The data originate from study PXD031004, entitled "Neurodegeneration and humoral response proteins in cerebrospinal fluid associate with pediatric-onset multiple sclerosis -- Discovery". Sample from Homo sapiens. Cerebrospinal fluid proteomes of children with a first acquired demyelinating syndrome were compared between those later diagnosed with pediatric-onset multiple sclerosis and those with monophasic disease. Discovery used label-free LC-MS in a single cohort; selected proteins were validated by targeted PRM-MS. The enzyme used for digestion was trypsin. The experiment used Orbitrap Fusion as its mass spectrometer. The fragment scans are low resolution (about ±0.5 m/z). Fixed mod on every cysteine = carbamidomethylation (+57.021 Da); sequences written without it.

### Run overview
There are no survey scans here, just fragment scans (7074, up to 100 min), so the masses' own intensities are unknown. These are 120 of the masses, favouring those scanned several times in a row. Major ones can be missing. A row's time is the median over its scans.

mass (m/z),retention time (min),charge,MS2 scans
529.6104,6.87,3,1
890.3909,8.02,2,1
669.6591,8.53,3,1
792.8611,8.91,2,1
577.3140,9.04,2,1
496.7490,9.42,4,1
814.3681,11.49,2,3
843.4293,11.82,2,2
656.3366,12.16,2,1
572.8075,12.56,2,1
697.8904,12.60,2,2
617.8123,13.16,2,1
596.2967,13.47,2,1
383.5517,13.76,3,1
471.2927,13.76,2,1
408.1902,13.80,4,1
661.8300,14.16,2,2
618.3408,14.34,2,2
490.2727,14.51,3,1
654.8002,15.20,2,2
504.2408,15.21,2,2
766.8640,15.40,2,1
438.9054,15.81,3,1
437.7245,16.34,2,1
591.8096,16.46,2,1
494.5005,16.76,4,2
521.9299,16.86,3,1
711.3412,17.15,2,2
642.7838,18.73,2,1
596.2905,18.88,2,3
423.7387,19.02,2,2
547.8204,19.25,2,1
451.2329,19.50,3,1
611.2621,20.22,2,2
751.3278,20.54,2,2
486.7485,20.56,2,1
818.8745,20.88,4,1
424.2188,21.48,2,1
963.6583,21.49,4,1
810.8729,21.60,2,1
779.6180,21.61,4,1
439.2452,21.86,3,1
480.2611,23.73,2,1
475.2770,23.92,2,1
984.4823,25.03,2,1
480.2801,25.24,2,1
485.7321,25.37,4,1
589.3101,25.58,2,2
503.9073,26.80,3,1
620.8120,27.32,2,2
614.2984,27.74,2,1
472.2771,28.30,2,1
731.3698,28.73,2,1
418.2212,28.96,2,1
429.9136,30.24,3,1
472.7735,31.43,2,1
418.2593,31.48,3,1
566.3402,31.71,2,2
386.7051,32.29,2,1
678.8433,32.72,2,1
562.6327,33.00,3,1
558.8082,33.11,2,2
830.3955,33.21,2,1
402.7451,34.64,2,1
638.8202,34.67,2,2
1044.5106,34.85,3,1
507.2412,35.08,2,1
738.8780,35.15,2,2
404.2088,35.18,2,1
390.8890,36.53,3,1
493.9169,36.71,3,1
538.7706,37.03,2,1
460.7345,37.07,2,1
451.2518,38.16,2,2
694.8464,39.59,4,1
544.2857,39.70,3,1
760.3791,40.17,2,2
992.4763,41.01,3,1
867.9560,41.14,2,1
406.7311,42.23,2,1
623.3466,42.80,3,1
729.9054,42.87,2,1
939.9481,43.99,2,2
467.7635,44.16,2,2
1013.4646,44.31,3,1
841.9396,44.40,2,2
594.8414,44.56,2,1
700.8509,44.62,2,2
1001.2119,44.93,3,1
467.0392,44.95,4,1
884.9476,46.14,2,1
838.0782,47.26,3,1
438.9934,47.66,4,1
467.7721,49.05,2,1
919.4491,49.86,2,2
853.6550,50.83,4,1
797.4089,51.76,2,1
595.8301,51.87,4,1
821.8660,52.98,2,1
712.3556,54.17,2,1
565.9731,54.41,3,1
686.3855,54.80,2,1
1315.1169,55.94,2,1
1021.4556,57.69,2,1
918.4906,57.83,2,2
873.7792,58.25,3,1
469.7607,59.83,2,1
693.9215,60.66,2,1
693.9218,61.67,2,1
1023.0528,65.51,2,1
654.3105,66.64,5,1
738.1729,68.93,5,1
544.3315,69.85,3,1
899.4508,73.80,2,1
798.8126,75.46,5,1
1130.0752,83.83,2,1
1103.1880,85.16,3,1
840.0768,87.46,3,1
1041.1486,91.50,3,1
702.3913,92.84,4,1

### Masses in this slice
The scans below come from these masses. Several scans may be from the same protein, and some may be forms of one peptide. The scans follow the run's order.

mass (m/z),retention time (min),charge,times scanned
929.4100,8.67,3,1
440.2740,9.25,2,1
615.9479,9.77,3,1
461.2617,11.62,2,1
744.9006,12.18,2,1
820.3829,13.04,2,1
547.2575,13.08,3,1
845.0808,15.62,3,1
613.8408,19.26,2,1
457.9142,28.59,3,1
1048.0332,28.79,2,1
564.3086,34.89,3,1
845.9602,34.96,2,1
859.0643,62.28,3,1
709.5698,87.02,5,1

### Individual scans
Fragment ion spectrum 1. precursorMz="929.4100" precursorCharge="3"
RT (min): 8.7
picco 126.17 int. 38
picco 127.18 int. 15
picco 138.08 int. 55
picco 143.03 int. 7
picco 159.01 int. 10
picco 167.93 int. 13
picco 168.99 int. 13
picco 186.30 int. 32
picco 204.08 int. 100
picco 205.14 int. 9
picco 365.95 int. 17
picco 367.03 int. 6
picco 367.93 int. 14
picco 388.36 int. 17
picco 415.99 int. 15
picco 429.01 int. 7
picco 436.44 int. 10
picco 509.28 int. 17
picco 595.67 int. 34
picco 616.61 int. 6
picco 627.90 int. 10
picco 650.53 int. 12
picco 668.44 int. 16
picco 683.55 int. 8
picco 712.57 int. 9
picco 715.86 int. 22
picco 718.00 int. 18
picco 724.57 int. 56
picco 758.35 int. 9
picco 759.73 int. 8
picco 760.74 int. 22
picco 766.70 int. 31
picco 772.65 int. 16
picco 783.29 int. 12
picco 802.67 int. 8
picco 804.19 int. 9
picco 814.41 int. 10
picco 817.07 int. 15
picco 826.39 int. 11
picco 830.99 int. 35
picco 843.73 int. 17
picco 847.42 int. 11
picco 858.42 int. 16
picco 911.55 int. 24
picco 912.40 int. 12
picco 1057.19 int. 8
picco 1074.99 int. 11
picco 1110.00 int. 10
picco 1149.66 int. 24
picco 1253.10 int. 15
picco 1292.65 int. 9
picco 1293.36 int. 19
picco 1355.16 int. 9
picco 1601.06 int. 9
Matched peaks: 650.53 = y5, 817.07 = y13^2+, 804.19 = y19^3+, 766.70 = b12^2+ or b18^3+
Top hit: DCTDTTHYCMFVKHLNLCSLDR
ID confidence: 60%
Source protein: ADAMTS-like protein 3 (ADAMTSL3, P82987), if the peptide is right

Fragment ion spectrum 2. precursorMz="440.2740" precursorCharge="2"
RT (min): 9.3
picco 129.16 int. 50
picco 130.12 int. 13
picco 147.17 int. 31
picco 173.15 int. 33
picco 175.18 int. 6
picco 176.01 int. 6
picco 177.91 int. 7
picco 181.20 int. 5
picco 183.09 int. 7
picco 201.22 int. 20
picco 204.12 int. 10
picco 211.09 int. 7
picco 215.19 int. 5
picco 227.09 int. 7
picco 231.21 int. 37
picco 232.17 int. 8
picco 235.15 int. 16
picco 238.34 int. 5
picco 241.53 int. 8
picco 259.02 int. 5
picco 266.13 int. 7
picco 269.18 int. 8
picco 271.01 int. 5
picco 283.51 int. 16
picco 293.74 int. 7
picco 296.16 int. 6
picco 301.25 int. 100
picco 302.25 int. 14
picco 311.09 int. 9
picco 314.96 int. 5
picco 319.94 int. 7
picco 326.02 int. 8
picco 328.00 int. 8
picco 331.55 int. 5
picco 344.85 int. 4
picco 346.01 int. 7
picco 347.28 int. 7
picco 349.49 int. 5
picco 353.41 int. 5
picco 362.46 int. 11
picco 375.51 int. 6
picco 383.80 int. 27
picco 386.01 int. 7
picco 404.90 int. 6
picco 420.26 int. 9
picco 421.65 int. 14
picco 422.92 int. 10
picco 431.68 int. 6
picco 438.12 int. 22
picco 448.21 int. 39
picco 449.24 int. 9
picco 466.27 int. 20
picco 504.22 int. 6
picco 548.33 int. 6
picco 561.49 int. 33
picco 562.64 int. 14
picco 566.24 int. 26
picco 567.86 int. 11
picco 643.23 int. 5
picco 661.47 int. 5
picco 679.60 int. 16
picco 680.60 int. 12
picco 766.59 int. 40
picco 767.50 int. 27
Matched peaks: 147.17 = y1, 204.12 = y2, 301.25 = y3, 438.12 = y4, 566.24 = y5, 679.60 = y6, 766.59 = y7, 383.80 = y7^2+, 201.22 = b2, 129.16 = y1-18, 183.09 = b2-18, 296.16 = b3-18, 561.49 = b5-18, 173.15 = a2, 562.64 = b5-18 isotope
Top hit: ISLKHPGK
ID confidence: 99%
Source protein: Serine protease inhibitor Kazal-type 6 (SPINK6, Q6UWN8)

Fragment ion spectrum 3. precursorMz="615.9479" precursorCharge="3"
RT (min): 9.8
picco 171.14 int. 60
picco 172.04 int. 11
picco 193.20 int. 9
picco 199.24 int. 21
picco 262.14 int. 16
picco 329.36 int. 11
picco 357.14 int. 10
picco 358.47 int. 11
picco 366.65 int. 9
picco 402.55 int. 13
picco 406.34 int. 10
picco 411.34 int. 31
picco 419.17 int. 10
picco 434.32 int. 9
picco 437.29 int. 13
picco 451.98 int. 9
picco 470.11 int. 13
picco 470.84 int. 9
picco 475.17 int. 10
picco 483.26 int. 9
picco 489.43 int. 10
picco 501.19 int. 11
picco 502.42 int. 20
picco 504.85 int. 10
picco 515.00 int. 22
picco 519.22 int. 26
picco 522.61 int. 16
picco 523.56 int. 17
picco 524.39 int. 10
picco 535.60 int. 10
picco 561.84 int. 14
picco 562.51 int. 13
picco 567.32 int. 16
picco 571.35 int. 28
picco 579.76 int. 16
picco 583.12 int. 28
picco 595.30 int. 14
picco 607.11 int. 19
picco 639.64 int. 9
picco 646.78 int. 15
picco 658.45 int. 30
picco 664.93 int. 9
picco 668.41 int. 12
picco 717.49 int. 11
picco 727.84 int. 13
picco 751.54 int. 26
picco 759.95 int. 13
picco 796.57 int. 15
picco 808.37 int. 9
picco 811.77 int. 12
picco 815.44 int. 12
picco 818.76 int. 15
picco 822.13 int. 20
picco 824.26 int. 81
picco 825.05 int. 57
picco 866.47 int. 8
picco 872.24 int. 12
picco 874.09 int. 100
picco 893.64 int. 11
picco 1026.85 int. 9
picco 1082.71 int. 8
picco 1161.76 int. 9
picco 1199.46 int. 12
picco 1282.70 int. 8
Matched peaks: 262.14 = y2, 519.22 = y4, 411.34 = y7^2+, 658.45 = y11^2+, 824.26 = y14^2+, 874.09 = y15^2+, 583.12 = y15^3+, 199.24 = b2, 668.41 = b6, 1199.46 = b11, 501.19 = y4-18, 171.14 = a2
Top hit: VVGCDHELDSSKQEDK
ID confidence: 99%
Source protein: Papilin (PAPLN, O95428)

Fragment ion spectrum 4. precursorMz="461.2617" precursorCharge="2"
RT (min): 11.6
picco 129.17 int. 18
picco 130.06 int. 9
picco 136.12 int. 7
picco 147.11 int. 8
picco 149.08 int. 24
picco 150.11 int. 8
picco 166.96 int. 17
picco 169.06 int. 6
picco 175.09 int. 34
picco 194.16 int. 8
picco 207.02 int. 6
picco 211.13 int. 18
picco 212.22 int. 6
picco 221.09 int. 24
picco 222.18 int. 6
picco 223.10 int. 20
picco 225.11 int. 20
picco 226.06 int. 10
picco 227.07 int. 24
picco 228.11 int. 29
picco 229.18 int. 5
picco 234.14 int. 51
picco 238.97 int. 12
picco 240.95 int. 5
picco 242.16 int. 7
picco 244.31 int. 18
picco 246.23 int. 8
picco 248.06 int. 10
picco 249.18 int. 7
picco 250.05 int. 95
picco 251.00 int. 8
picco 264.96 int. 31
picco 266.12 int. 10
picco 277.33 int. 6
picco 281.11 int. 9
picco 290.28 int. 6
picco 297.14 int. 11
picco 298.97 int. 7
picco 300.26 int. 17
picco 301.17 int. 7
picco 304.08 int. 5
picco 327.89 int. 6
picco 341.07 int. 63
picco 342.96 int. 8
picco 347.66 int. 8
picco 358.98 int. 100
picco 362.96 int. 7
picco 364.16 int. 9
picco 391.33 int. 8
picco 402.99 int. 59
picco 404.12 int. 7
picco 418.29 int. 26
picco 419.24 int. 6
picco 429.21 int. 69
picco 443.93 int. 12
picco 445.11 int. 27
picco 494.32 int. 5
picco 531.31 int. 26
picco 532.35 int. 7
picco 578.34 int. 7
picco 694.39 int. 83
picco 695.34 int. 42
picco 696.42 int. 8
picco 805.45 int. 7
Matched peaks: 175.09 = y1, 418.29 = y3, 531.31 = y4, 694.39 = y5, 347.66 = y5^2+, 228.11 = b2, 391.33 = b3, 805.45 = y6-17, 211.13 = b2-17, 136.12 = Imm-Y, 419.24 = y3 isotope, 532.35 = y4 isotope, 695.34 = y5 isotope
Top hit: VQYLKDR
ID confidence: 75%
Source protein: Chitinase-3-like protein 1 (CHI3L1, P36222), if the peptide is right

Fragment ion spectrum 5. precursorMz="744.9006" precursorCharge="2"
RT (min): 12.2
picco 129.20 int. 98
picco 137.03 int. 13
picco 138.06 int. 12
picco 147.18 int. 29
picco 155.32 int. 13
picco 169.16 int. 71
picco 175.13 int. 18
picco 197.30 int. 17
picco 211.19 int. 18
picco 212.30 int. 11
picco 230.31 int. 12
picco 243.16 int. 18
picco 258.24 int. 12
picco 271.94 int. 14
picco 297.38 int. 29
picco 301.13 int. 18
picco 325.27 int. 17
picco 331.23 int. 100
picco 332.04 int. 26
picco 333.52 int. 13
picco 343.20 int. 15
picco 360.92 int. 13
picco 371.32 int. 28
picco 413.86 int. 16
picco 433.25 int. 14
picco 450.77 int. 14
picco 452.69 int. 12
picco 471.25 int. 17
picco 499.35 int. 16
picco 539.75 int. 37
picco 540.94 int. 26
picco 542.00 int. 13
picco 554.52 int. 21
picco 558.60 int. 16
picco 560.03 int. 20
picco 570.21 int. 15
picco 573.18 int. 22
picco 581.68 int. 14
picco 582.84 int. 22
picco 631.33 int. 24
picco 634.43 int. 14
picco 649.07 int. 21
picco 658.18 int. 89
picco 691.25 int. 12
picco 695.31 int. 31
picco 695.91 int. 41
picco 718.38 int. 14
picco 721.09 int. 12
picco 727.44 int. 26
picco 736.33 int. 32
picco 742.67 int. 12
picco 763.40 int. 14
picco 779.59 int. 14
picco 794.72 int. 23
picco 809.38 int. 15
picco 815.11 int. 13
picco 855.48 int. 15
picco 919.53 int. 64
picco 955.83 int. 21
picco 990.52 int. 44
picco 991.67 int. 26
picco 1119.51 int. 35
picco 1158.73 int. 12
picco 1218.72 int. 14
Matched peaks: 175.13 = y1, 331.23 = y2, 919.53 = y7, 990.52 = y8, 560.03 = y9^2+, 258.24 = b2, 371.32 = b3, 499.35 = b4, 570.21 = b5, 1158.73 = b10, 658.18 = b11^2+, 779.59 = b7-17, 230.31 = a2, 343.20 = a3, 471.25 = a4, 736.33 = prec-18^2+, 991.67 = y8 isotope
Top hit: EKIQAIIDSCRR
ID confidence: 85%
Source protein: Nucleolar protein 4 (NOL4, O94818)

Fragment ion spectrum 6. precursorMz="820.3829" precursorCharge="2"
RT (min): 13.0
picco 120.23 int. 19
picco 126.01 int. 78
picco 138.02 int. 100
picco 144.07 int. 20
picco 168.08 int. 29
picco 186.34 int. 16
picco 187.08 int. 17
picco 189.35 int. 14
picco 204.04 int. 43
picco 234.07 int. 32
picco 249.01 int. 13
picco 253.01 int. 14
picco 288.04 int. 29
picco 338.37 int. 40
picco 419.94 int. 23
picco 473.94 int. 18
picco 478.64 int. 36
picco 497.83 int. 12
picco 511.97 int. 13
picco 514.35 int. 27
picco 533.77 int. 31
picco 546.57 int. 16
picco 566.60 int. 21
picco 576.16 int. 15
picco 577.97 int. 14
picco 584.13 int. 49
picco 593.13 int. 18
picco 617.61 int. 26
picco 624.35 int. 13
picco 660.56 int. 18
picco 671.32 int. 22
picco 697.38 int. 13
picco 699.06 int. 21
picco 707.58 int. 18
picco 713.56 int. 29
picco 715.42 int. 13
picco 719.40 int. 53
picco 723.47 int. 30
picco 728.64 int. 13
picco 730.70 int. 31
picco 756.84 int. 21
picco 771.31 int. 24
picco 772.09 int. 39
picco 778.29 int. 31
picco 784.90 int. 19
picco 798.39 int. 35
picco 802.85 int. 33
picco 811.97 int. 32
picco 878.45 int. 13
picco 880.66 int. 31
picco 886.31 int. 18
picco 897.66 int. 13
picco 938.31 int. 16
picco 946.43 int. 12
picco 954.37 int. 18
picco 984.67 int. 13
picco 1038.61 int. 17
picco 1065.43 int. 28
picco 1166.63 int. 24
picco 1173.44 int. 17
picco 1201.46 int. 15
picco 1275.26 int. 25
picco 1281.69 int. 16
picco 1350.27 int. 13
Matched peaks: 338.37 = y2, 880.66 = y7, 1065.43 = y9, 1166.63 = y10, 584.13 = y10^2+, 1281.69 = y11, 784.90 = y14^2+, 288.04 = b3, 1173.44 = b12
Top hit: ATDADTGKNAEVEYR
ID confidence: 99%
Source protein: Cadherin-10 (CDH10, Q9Y6N8)

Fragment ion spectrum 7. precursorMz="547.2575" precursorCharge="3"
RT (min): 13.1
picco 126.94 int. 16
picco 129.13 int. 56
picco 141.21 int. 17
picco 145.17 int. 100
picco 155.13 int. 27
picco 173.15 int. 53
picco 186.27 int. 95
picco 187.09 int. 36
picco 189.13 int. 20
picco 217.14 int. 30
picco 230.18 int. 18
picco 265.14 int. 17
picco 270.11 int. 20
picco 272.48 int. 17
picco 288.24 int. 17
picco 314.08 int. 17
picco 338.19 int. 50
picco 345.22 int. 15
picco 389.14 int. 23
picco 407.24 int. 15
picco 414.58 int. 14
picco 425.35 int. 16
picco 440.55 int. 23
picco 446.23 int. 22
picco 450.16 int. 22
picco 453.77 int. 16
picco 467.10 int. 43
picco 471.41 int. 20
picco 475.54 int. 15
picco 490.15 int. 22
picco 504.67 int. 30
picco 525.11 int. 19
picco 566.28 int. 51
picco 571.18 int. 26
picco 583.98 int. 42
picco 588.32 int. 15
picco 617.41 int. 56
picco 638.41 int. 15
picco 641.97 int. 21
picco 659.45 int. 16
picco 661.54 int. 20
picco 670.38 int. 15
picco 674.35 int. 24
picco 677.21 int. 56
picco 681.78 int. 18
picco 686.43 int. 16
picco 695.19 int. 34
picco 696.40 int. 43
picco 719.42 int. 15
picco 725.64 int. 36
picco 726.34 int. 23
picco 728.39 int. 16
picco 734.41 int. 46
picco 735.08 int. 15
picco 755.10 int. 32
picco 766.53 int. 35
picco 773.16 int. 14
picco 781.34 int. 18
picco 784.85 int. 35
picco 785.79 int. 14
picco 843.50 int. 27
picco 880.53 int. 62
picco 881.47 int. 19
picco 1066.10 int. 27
Same neutral mass as scan 6, in a different charge state and at about the same time. Shared peaks include scan 6's y2, y7, y10^2+ and y14^2+.
Matched peaks: 338.19 = y2, 467.10 = y3, 566.28 = y4, 695.19 = y5, 766.53 = y6, 880.53 = y7, 504.67 = y8^2+, 583.98 = y10^2+, 677.21 = y12^2+, 734.41 = y13^2+, 490.15 = y13^3+, 784.85 = y14^2+, 173.15 = b2, 450.16 = y3-17, 155.13 = b2-18, 270.11 = b3-18, 145.17 = a2, 288.24 = b3 or b6^2+, 881.47 = y7 isotope
Top hit: ATDADTGKNAEVEYR
ID confidence: 99%
Source protein: Cadherin-10 (CDH10, Q9Y6N8)

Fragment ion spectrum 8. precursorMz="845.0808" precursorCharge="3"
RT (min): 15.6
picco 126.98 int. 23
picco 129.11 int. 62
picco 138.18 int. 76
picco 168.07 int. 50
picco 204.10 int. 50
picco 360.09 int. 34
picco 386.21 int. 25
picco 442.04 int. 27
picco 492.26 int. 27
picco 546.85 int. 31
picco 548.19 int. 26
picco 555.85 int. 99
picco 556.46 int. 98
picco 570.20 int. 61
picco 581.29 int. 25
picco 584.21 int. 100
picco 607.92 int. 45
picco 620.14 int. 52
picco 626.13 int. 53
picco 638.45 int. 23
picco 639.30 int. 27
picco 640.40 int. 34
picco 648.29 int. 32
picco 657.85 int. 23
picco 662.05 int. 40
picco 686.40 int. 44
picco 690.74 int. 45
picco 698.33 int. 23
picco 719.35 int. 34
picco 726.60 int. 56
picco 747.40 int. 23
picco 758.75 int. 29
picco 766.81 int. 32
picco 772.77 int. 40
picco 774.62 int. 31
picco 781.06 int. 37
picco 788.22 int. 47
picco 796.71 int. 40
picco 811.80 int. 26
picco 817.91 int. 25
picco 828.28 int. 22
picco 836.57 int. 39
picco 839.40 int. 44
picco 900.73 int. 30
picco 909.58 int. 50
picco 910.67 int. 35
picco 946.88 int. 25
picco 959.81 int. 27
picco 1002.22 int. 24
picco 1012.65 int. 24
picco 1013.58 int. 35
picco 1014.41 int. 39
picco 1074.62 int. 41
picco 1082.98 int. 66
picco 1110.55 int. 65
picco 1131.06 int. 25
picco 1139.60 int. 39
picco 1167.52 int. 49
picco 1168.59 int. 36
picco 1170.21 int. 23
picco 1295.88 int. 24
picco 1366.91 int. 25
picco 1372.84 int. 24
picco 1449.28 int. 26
Matched peaks: 360.09 = y3, 1013.58 = y10, 1110.55 = y11, 555.85 = y11^2+, 1167.52 = y12, 1295.88 = y13, 648.29 = y13^2+, 726.60 = y15^2+, 909.58 = y19^2+, 1131.06 = y24^2+, 492.26 = b11^2+, 1139.60 = b13, 570.20 = b13^2+, 620.14 = b14^2+, 639.30 = y13-18^2+, 698.33 = b8-18 or y14^2+, 839.40 = prec-18^3+, 1168.59 = y12 isotope
Top hit: GDTGAKGEP[Oxidation]GPVGVQGPP[Oxidation]GPAGEEGKR
ID confidence: 35%
Source protein: Collagen alpha-1(I) chain (COL1A1, P02452), if the peptide is right

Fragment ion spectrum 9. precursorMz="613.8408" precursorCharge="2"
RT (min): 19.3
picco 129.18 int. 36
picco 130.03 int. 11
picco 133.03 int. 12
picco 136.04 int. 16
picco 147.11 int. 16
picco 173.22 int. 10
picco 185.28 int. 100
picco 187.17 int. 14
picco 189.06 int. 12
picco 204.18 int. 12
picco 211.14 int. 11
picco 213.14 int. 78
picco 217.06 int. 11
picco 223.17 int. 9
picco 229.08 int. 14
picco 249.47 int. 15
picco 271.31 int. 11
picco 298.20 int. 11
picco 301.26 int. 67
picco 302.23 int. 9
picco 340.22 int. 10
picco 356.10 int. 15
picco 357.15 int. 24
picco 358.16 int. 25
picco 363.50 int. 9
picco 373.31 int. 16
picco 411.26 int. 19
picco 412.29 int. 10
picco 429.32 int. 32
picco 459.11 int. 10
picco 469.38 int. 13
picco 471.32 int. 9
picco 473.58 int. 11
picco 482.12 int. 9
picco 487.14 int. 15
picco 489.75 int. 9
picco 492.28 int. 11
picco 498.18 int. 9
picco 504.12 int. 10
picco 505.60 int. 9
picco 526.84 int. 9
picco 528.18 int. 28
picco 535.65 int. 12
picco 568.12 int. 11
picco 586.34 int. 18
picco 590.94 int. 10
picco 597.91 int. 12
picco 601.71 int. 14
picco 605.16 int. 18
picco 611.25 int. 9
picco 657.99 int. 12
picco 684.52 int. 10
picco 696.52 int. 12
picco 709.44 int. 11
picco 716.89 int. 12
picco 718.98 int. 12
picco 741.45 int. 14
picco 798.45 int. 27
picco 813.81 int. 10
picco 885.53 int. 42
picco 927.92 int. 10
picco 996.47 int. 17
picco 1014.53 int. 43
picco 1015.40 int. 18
Matched peaks: 147.11 = y1, 357.15 = y3, 885.53 = y7, 1014.53 = y8, 213.14 = b2, 129.18 = y1-18, 340.22 = y3-17, 996.47 = y8-18, 185.28 = a2, 471.32 = y4 or b4, 1015.40 = y8 isotope
Top hit: IVEEERNPLK
ID confidence: 99%
Source protein: A-kinase anchor protein 14 (AKAP14, Q86UN6)

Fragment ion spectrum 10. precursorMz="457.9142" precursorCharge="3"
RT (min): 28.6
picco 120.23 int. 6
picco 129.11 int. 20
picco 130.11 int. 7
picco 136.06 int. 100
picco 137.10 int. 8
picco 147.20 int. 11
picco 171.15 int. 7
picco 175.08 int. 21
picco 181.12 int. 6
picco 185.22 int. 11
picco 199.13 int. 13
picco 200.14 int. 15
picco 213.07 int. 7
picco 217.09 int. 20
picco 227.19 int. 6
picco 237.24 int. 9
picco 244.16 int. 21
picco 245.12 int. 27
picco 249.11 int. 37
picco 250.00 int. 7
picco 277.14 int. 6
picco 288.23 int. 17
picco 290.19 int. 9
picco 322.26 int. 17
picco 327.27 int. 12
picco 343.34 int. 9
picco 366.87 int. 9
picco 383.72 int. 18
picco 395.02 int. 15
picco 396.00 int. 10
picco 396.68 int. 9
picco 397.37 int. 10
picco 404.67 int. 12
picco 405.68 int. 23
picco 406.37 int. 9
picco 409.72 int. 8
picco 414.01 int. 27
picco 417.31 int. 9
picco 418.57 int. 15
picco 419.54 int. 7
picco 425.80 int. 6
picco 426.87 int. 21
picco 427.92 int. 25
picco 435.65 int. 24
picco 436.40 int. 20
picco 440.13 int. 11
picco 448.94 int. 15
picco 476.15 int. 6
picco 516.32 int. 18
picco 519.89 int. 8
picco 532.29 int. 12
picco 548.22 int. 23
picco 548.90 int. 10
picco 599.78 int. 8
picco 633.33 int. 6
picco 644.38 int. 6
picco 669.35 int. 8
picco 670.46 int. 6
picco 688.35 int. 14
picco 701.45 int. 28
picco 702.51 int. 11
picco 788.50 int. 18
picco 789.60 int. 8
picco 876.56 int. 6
Matched peaks: 175.08 = y1, 288.23 = y2, 417.31 = y3, 516.32 = y4, 644.38 = y5, 701.45 = y6, 788.50 = y7, 395.02 = y7^2+, 476.15 = y8^2+, 519.89 = y9^2+, 548.22 = y10^2+, 277.14 = b2, 599.78 = b11^2+, 327.27 = b6-18^2+, 249.11 = a2, 136.06 = Imm-Y, 702.51 = y6 isotope, 789.60 = y7 isotope
Top hit: YLGSYSGKVELR
ID confidence: 99%
Source protein: Immunoglobulin superfamily member 8 (IGSF8, Q969P0)

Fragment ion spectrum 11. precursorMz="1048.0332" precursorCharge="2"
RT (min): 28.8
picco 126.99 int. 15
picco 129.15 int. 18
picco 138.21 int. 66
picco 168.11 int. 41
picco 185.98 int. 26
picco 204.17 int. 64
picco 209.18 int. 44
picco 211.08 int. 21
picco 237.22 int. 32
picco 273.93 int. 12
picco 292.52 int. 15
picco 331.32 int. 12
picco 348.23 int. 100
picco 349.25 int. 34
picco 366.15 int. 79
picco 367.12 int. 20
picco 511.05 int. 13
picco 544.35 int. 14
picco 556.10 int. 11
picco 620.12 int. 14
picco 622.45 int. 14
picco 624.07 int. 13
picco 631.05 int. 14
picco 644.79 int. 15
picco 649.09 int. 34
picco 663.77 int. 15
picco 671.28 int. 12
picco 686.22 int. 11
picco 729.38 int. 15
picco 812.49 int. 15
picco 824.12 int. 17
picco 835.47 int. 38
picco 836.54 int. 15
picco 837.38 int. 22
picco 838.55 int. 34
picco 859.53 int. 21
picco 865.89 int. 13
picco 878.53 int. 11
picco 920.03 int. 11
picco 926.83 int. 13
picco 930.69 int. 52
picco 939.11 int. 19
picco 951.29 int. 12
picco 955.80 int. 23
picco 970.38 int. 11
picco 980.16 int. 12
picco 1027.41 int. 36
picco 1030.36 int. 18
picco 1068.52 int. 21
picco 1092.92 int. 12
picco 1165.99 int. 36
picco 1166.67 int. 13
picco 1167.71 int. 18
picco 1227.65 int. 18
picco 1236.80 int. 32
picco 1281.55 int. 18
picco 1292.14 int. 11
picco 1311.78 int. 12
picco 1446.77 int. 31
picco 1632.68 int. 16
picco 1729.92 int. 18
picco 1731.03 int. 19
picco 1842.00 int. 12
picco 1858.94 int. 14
Matched peaks: 331.32 = y3, 1068.52 = y10, 1165.99 = y11, 1236.80 = y12, 1446.77 = y14, 1632.68 = y16, 1729.92 = y17, 1858.94 = y18, 237.22 = b2, 366.15 = b3, 649.09 = b6, 859.53 = b8, 930.69 = b9, 1027.41 = b10, 1842.00 = y18-17, 348.23 = b3-18, 209.18 = a2, 367.12 = b3 isotope, 1731.03 = y17 isotope
Top hit: HVEPGEPLAPSPQEPQAVGR
ID confidence: 90%
Source protein: Cell growth regulator with EF hand domain protein 1 (CGREF1, Q99674)

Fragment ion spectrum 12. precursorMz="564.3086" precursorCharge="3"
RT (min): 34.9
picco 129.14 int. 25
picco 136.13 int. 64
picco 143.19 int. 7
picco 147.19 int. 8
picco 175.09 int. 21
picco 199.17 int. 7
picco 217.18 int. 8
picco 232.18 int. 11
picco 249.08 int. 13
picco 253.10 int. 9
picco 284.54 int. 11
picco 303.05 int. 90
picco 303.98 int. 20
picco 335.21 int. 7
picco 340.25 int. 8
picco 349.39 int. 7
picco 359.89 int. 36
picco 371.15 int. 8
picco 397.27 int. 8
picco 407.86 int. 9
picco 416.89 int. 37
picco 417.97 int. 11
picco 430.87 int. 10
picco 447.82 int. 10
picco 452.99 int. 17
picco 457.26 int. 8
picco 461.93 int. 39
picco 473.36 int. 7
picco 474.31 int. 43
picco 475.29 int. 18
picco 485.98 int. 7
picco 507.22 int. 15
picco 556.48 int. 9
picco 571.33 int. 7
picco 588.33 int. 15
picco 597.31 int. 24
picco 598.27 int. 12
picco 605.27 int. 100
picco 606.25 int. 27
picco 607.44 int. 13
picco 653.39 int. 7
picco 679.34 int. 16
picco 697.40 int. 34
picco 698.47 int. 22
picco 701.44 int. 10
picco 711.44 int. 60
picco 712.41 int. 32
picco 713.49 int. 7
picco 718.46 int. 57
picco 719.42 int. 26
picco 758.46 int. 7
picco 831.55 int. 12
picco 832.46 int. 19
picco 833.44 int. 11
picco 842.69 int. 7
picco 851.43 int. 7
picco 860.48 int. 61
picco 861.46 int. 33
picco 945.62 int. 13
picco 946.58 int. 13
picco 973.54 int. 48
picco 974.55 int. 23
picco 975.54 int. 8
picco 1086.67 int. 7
Matched peaks: 175.09 = y1, 232.18 = y2, 474.31 = y4, 605.27 = y5, 718.46 = y6, 359.89 = y6^2+, 831.55 = y7, 711.44 = y11^2+, 217.18 = b3^2+, 697.40 = b5, 349.39 = b5^2+, 860.48 = b6, 430.87 = b6^2+, 973.54 = b7, 1086.67 = b8, 457.26 = y4-17, 588.33 = y5-17, 701.44 = y6-17, 253.10 = b2-17, 679.34 = b5-18, 136.13 = Imm-Y, 475.29 = y4 isotope, 606.25 = y5 isotope, 719.42 = y6 isotope, 861.46 = b6 isotope, 974.55 = b7 isotope
Top hit: IRYYTYLIMNKGR
ID confidence: 99%
Source protein: Complement C3 (C3, P01024)

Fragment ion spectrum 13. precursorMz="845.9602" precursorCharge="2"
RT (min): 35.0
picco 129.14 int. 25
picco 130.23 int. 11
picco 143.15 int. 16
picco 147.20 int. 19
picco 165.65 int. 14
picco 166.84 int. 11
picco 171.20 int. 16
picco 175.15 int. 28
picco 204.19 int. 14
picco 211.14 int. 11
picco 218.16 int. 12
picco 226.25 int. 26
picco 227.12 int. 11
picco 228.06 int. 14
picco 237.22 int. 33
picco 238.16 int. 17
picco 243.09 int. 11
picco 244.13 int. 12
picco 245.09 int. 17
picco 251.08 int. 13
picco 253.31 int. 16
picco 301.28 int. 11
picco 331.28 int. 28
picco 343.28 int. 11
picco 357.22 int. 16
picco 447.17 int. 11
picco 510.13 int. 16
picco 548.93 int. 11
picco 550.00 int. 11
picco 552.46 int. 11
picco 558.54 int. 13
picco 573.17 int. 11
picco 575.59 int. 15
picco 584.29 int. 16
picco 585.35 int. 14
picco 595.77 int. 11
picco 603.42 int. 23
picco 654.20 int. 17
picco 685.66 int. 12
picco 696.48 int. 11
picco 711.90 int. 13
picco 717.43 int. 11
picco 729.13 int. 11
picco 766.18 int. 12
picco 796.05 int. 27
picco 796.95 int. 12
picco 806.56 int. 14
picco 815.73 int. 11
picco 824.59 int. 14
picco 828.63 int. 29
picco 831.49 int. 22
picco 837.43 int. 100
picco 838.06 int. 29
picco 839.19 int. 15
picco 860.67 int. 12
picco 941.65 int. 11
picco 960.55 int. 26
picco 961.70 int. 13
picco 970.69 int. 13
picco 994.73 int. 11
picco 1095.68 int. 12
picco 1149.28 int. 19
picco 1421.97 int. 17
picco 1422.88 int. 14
Matched peaks: 175.15 = y1, 831.49 = y7, 994.73 = y8, 1095.68 = y9, 1421.97 = y11, 343.28 = y3-17, 253.31 = b2-17, 837.43 = prec-18^2+, 1422.88 = y11 isotope
Top hit: IRYYTYLIMNKGR
ID confidence: 90%
Source protein: Complement C3 (C3, P01024)

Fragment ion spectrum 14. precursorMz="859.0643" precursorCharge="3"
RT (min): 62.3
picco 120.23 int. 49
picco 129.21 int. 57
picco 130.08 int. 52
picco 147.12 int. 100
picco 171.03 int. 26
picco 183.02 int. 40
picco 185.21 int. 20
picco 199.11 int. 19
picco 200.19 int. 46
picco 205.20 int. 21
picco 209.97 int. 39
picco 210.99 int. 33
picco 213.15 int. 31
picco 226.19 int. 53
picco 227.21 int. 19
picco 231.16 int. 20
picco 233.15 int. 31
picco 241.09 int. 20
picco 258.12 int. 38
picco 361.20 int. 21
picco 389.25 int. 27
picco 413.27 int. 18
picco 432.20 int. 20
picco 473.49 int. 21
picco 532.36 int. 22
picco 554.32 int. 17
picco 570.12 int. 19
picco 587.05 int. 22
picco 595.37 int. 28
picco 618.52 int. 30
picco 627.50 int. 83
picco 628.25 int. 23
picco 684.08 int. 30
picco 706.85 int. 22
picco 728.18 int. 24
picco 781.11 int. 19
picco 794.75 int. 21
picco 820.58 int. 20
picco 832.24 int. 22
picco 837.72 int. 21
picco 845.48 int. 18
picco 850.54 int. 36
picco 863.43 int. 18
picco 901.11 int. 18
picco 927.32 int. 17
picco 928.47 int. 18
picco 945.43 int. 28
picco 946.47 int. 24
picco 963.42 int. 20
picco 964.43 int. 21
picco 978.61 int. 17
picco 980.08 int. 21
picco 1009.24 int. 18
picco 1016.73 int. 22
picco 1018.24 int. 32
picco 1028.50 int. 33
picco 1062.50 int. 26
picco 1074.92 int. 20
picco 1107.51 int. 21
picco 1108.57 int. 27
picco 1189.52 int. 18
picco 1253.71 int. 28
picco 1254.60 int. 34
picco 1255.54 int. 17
Matched peaks: none made
Top hit: unidentified

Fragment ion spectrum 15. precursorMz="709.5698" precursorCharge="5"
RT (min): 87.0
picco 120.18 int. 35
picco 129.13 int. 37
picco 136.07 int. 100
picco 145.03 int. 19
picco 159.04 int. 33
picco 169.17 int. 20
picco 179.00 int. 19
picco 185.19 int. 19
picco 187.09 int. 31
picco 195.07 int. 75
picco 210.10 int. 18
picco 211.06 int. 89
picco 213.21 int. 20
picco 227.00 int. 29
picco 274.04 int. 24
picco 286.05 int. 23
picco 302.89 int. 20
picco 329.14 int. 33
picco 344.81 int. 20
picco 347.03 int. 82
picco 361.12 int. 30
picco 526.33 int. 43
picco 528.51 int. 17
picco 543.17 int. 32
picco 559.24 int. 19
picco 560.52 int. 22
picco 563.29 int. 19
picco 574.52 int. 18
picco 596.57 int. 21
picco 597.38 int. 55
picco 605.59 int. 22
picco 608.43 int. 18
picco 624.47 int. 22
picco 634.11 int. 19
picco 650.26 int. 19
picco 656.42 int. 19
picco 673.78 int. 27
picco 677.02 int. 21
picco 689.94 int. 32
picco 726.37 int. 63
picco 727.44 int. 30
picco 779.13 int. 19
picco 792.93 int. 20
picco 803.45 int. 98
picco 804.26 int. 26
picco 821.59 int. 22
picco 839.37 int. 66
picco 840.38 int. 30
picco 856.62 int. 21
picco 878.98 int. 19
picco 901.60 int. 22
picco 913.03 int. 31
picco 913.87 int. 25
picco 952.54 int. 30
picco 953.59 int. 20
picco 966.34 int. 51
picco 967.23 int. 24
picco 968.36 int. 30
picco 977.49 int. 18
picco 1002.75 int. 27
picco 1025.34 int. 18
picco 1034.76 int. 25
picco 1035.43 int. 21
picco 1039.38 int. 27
Matched peaks: 543.17 = y5, 1035.43 = y17^2+, 803.45 = b7, 560.52 = b11^2+, 966.34 = b18^2+, 129.13 = y1-18 or b2^2+, 120.18 = Imm-F, 136.07 = Imm-Y, 804.26 = b7 isotope
Top hit: QQARM[Oxidation]TASAASELILSKEQLYEM[Oxidation]FQNILGIK
ID confidence: 50%
Source protein: Calcium-dependent secretion activator 1 (CADPS, Q9ULU8), if the peptide is right

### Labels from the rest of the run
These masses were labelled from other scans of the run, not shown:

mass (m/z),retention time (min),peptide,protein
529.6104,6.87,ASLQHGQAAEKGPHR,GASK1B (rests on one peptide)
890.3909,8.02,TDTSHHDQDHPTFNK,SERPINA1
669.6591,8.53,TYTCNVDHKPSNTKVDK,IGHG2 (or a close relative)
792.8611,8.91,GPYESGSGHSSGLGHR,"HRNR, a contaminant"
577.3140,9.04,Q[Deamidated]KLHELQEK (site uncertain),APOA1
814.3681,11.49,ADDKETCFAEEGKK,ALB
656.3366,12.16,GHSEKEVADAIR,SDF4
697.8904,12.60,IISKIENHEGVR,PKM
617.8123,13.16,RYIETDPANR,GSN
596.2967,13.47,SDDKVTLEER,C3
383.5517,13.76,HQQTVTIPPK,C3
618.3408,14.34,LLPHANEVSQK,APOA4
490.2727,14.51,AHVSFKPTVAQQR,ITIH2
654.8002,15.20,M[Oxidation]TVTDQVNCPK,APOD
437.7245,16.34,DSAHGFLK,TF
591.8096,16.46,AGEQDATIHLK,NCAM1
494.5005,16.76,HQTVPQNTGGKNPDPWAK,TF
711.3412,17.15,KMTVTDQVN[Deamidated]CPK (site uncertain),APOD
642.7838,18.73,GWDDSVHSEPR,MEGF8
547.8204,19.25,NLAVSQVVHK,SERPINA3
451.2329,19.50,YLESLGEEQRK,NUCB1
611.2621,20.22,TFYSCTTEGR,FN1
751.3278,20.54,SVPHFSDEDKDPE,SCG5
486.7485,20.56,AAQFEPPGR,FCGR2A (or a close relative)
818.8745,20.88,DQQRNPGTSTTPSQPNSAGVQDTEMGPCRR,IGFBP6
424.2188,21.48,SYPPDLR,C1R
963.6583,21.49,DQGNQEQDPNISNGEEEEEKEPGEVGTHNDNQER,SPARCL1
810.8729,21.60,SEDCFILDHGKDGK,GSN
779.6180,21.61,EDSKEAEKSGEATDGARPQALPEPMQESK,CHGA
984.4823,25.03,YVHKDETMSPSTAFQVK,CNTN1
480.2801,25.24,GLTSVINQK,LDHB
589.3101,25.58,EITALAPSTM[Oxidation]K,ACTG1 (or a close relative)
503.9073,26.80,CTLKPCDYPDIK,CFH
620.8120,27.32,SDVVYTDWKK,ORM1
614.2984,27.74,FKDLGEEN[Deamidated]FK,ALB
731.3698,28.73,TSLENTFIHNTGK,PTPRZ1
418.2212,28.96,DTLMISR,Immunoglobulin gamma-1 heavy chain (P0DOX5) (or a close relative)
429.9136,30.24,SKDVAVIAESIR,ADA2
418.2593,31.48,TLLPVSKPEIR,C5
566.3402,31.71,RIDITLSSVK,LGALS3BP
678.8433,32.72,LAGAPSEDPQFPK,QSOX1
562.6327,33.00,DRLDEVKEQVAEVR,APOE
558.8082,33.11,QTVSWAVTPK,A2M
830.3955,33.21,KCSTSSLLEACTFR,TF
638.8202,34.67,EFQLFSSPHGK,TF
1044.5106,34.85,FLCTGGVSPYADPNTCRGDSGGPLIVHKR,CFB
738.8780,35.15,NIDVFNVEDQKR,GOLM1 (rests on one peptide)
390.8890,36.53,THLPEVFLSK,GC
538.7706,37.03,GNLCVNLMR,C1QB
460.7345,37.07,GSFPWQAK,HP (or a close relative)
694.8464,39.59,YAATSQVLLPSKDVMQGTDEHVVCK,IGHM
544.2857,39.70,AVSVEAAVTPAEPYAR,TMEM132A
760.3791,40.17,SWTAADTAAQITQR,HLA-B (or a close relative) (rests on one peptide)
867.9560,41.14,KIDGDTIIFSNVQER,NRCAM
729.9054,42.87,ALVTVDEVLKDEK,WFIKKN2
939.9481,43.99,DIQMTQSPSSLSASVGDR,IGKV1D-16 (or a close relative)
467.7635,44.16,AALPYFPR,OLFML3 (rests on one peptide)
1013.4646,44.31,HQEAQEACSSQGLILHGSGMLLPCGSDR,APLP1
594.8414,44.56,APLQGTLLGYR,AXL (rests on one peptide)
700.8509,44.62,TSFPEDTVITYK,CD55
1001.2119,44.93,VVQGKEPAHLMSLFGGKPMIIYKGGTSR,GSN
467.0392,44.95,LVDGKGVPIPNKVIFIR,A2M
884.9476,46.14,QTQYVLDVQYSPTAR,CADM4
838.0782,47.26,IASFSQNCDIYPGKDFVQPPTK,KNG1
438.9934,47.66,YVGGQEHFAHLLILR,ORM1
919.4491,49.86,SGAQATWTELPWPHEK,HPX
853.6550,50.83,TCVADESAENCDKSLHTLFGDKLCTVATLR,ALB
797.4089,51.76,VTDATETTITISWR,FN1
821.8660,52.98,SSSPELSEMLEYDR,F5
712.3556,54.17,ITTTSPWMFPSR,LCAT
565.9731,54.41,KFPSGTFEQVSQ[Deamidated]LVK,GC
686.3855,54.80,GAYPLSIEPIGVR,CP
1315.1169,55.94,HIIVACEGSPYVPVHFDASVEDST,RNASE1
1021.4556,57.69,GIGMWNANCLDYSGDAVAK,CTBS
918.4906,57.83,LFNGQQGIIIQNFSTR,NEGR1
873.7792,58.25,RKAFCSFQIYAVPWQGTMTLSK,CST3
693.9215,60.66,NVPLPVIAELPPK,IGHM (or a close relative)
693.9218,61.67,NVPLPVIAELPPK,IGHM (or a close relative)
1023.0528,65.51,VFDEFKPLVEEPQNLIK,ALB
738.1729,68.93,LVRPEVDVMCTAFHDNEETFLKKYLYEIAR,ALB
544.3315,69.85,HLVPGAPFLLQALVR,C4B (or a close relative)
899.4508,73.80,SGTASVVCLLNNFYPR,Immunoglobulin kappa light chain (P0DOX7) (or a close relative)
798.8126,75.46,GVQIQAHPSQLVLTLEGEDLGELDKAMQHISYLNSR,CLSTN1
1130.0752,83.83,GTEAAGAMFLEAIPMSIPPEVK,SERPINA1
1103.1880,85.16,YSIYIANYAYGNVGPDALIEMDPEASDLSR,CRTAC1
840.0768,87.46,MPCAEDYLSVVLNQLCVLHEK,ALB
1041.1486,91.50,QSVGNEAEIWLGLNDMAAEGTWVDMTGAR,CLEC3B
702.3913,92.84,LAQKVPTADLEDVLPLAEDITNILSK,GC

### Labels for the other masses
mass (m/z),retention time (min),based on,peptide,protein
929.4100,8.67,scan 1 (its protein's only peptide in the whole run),DCTDTTHYCMFVKHLNLCSLDR (uncertain),"ADAMTSL3, if the peptide is right (rests on one peptide)"
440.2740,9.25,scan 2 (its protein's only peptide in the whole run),ISLKHPGK,SPINK6 (rests on one peptide)
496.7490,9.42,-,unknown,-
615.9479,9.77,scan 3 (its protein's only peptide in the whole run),VVGCDHELDSSKQEDK,PAPLN (rests on one peptide)
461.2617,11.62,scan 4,VQYLKDR (uncertain),"CHI3L1, if the peptide is right"
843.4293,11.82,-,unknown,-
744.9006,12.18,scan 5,EKIQAIIDSCRR,NOL4
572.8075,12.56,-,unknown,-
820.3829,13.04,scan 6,ATDADTGKNAEVEYR,CDH10
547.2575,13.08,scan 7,ATDADTGKNAEVEYR,CDH10
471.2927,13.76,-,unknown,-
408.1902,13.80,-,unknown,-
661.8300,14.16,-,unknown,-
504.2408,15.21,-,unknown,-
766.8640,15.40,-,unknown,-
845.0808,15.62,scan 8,GDTGAKGEP[Oxidation]GPVGVQGPP[Oxidation]GPAGEEGKR (only a guess),"COL1A1, if the peptide is right"
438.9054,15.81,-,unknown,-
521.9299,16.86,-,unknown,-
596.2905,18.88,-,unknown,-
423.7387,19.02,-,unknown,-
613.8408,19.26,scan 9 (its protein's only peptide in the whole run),IVEEERNPLK,AKAP14 (rests on one peptide)
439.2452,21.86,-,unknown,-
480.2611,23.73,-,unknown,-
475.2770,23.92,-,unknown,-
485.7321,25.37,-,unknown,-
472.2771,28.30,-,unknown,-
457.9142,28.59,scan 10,YLGSYSGKVELR,IGSF8
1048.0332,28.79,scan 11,HVEPGEPLAPSPQEPQAVGR,CGREF1
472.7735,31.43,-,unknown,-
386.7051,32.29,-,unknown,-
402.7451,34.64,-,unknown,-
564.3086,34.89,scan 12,IRYYTYLIMNKGR,C3
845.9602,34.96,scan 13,IRYYTYLIMNKGR,C3
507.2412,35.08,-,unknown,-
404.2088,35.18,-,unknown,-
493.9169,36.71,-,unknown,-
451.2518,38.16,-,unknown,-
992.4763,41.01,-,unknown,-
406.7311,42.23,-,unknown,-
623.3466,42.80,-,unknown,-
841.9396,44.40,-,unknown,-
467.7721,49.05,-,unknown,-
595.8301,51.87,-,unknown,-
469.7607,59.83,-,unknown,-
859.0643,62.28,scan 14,unknown,-
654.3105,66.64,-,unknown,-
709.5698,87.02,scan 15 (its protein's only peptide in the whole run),QQARM[Oxidation]TASAASELILSKEQLYEM[Oxidation]FQNILGIK (only a guess),"CADPS, if the peptide is right (rests on one peptide)"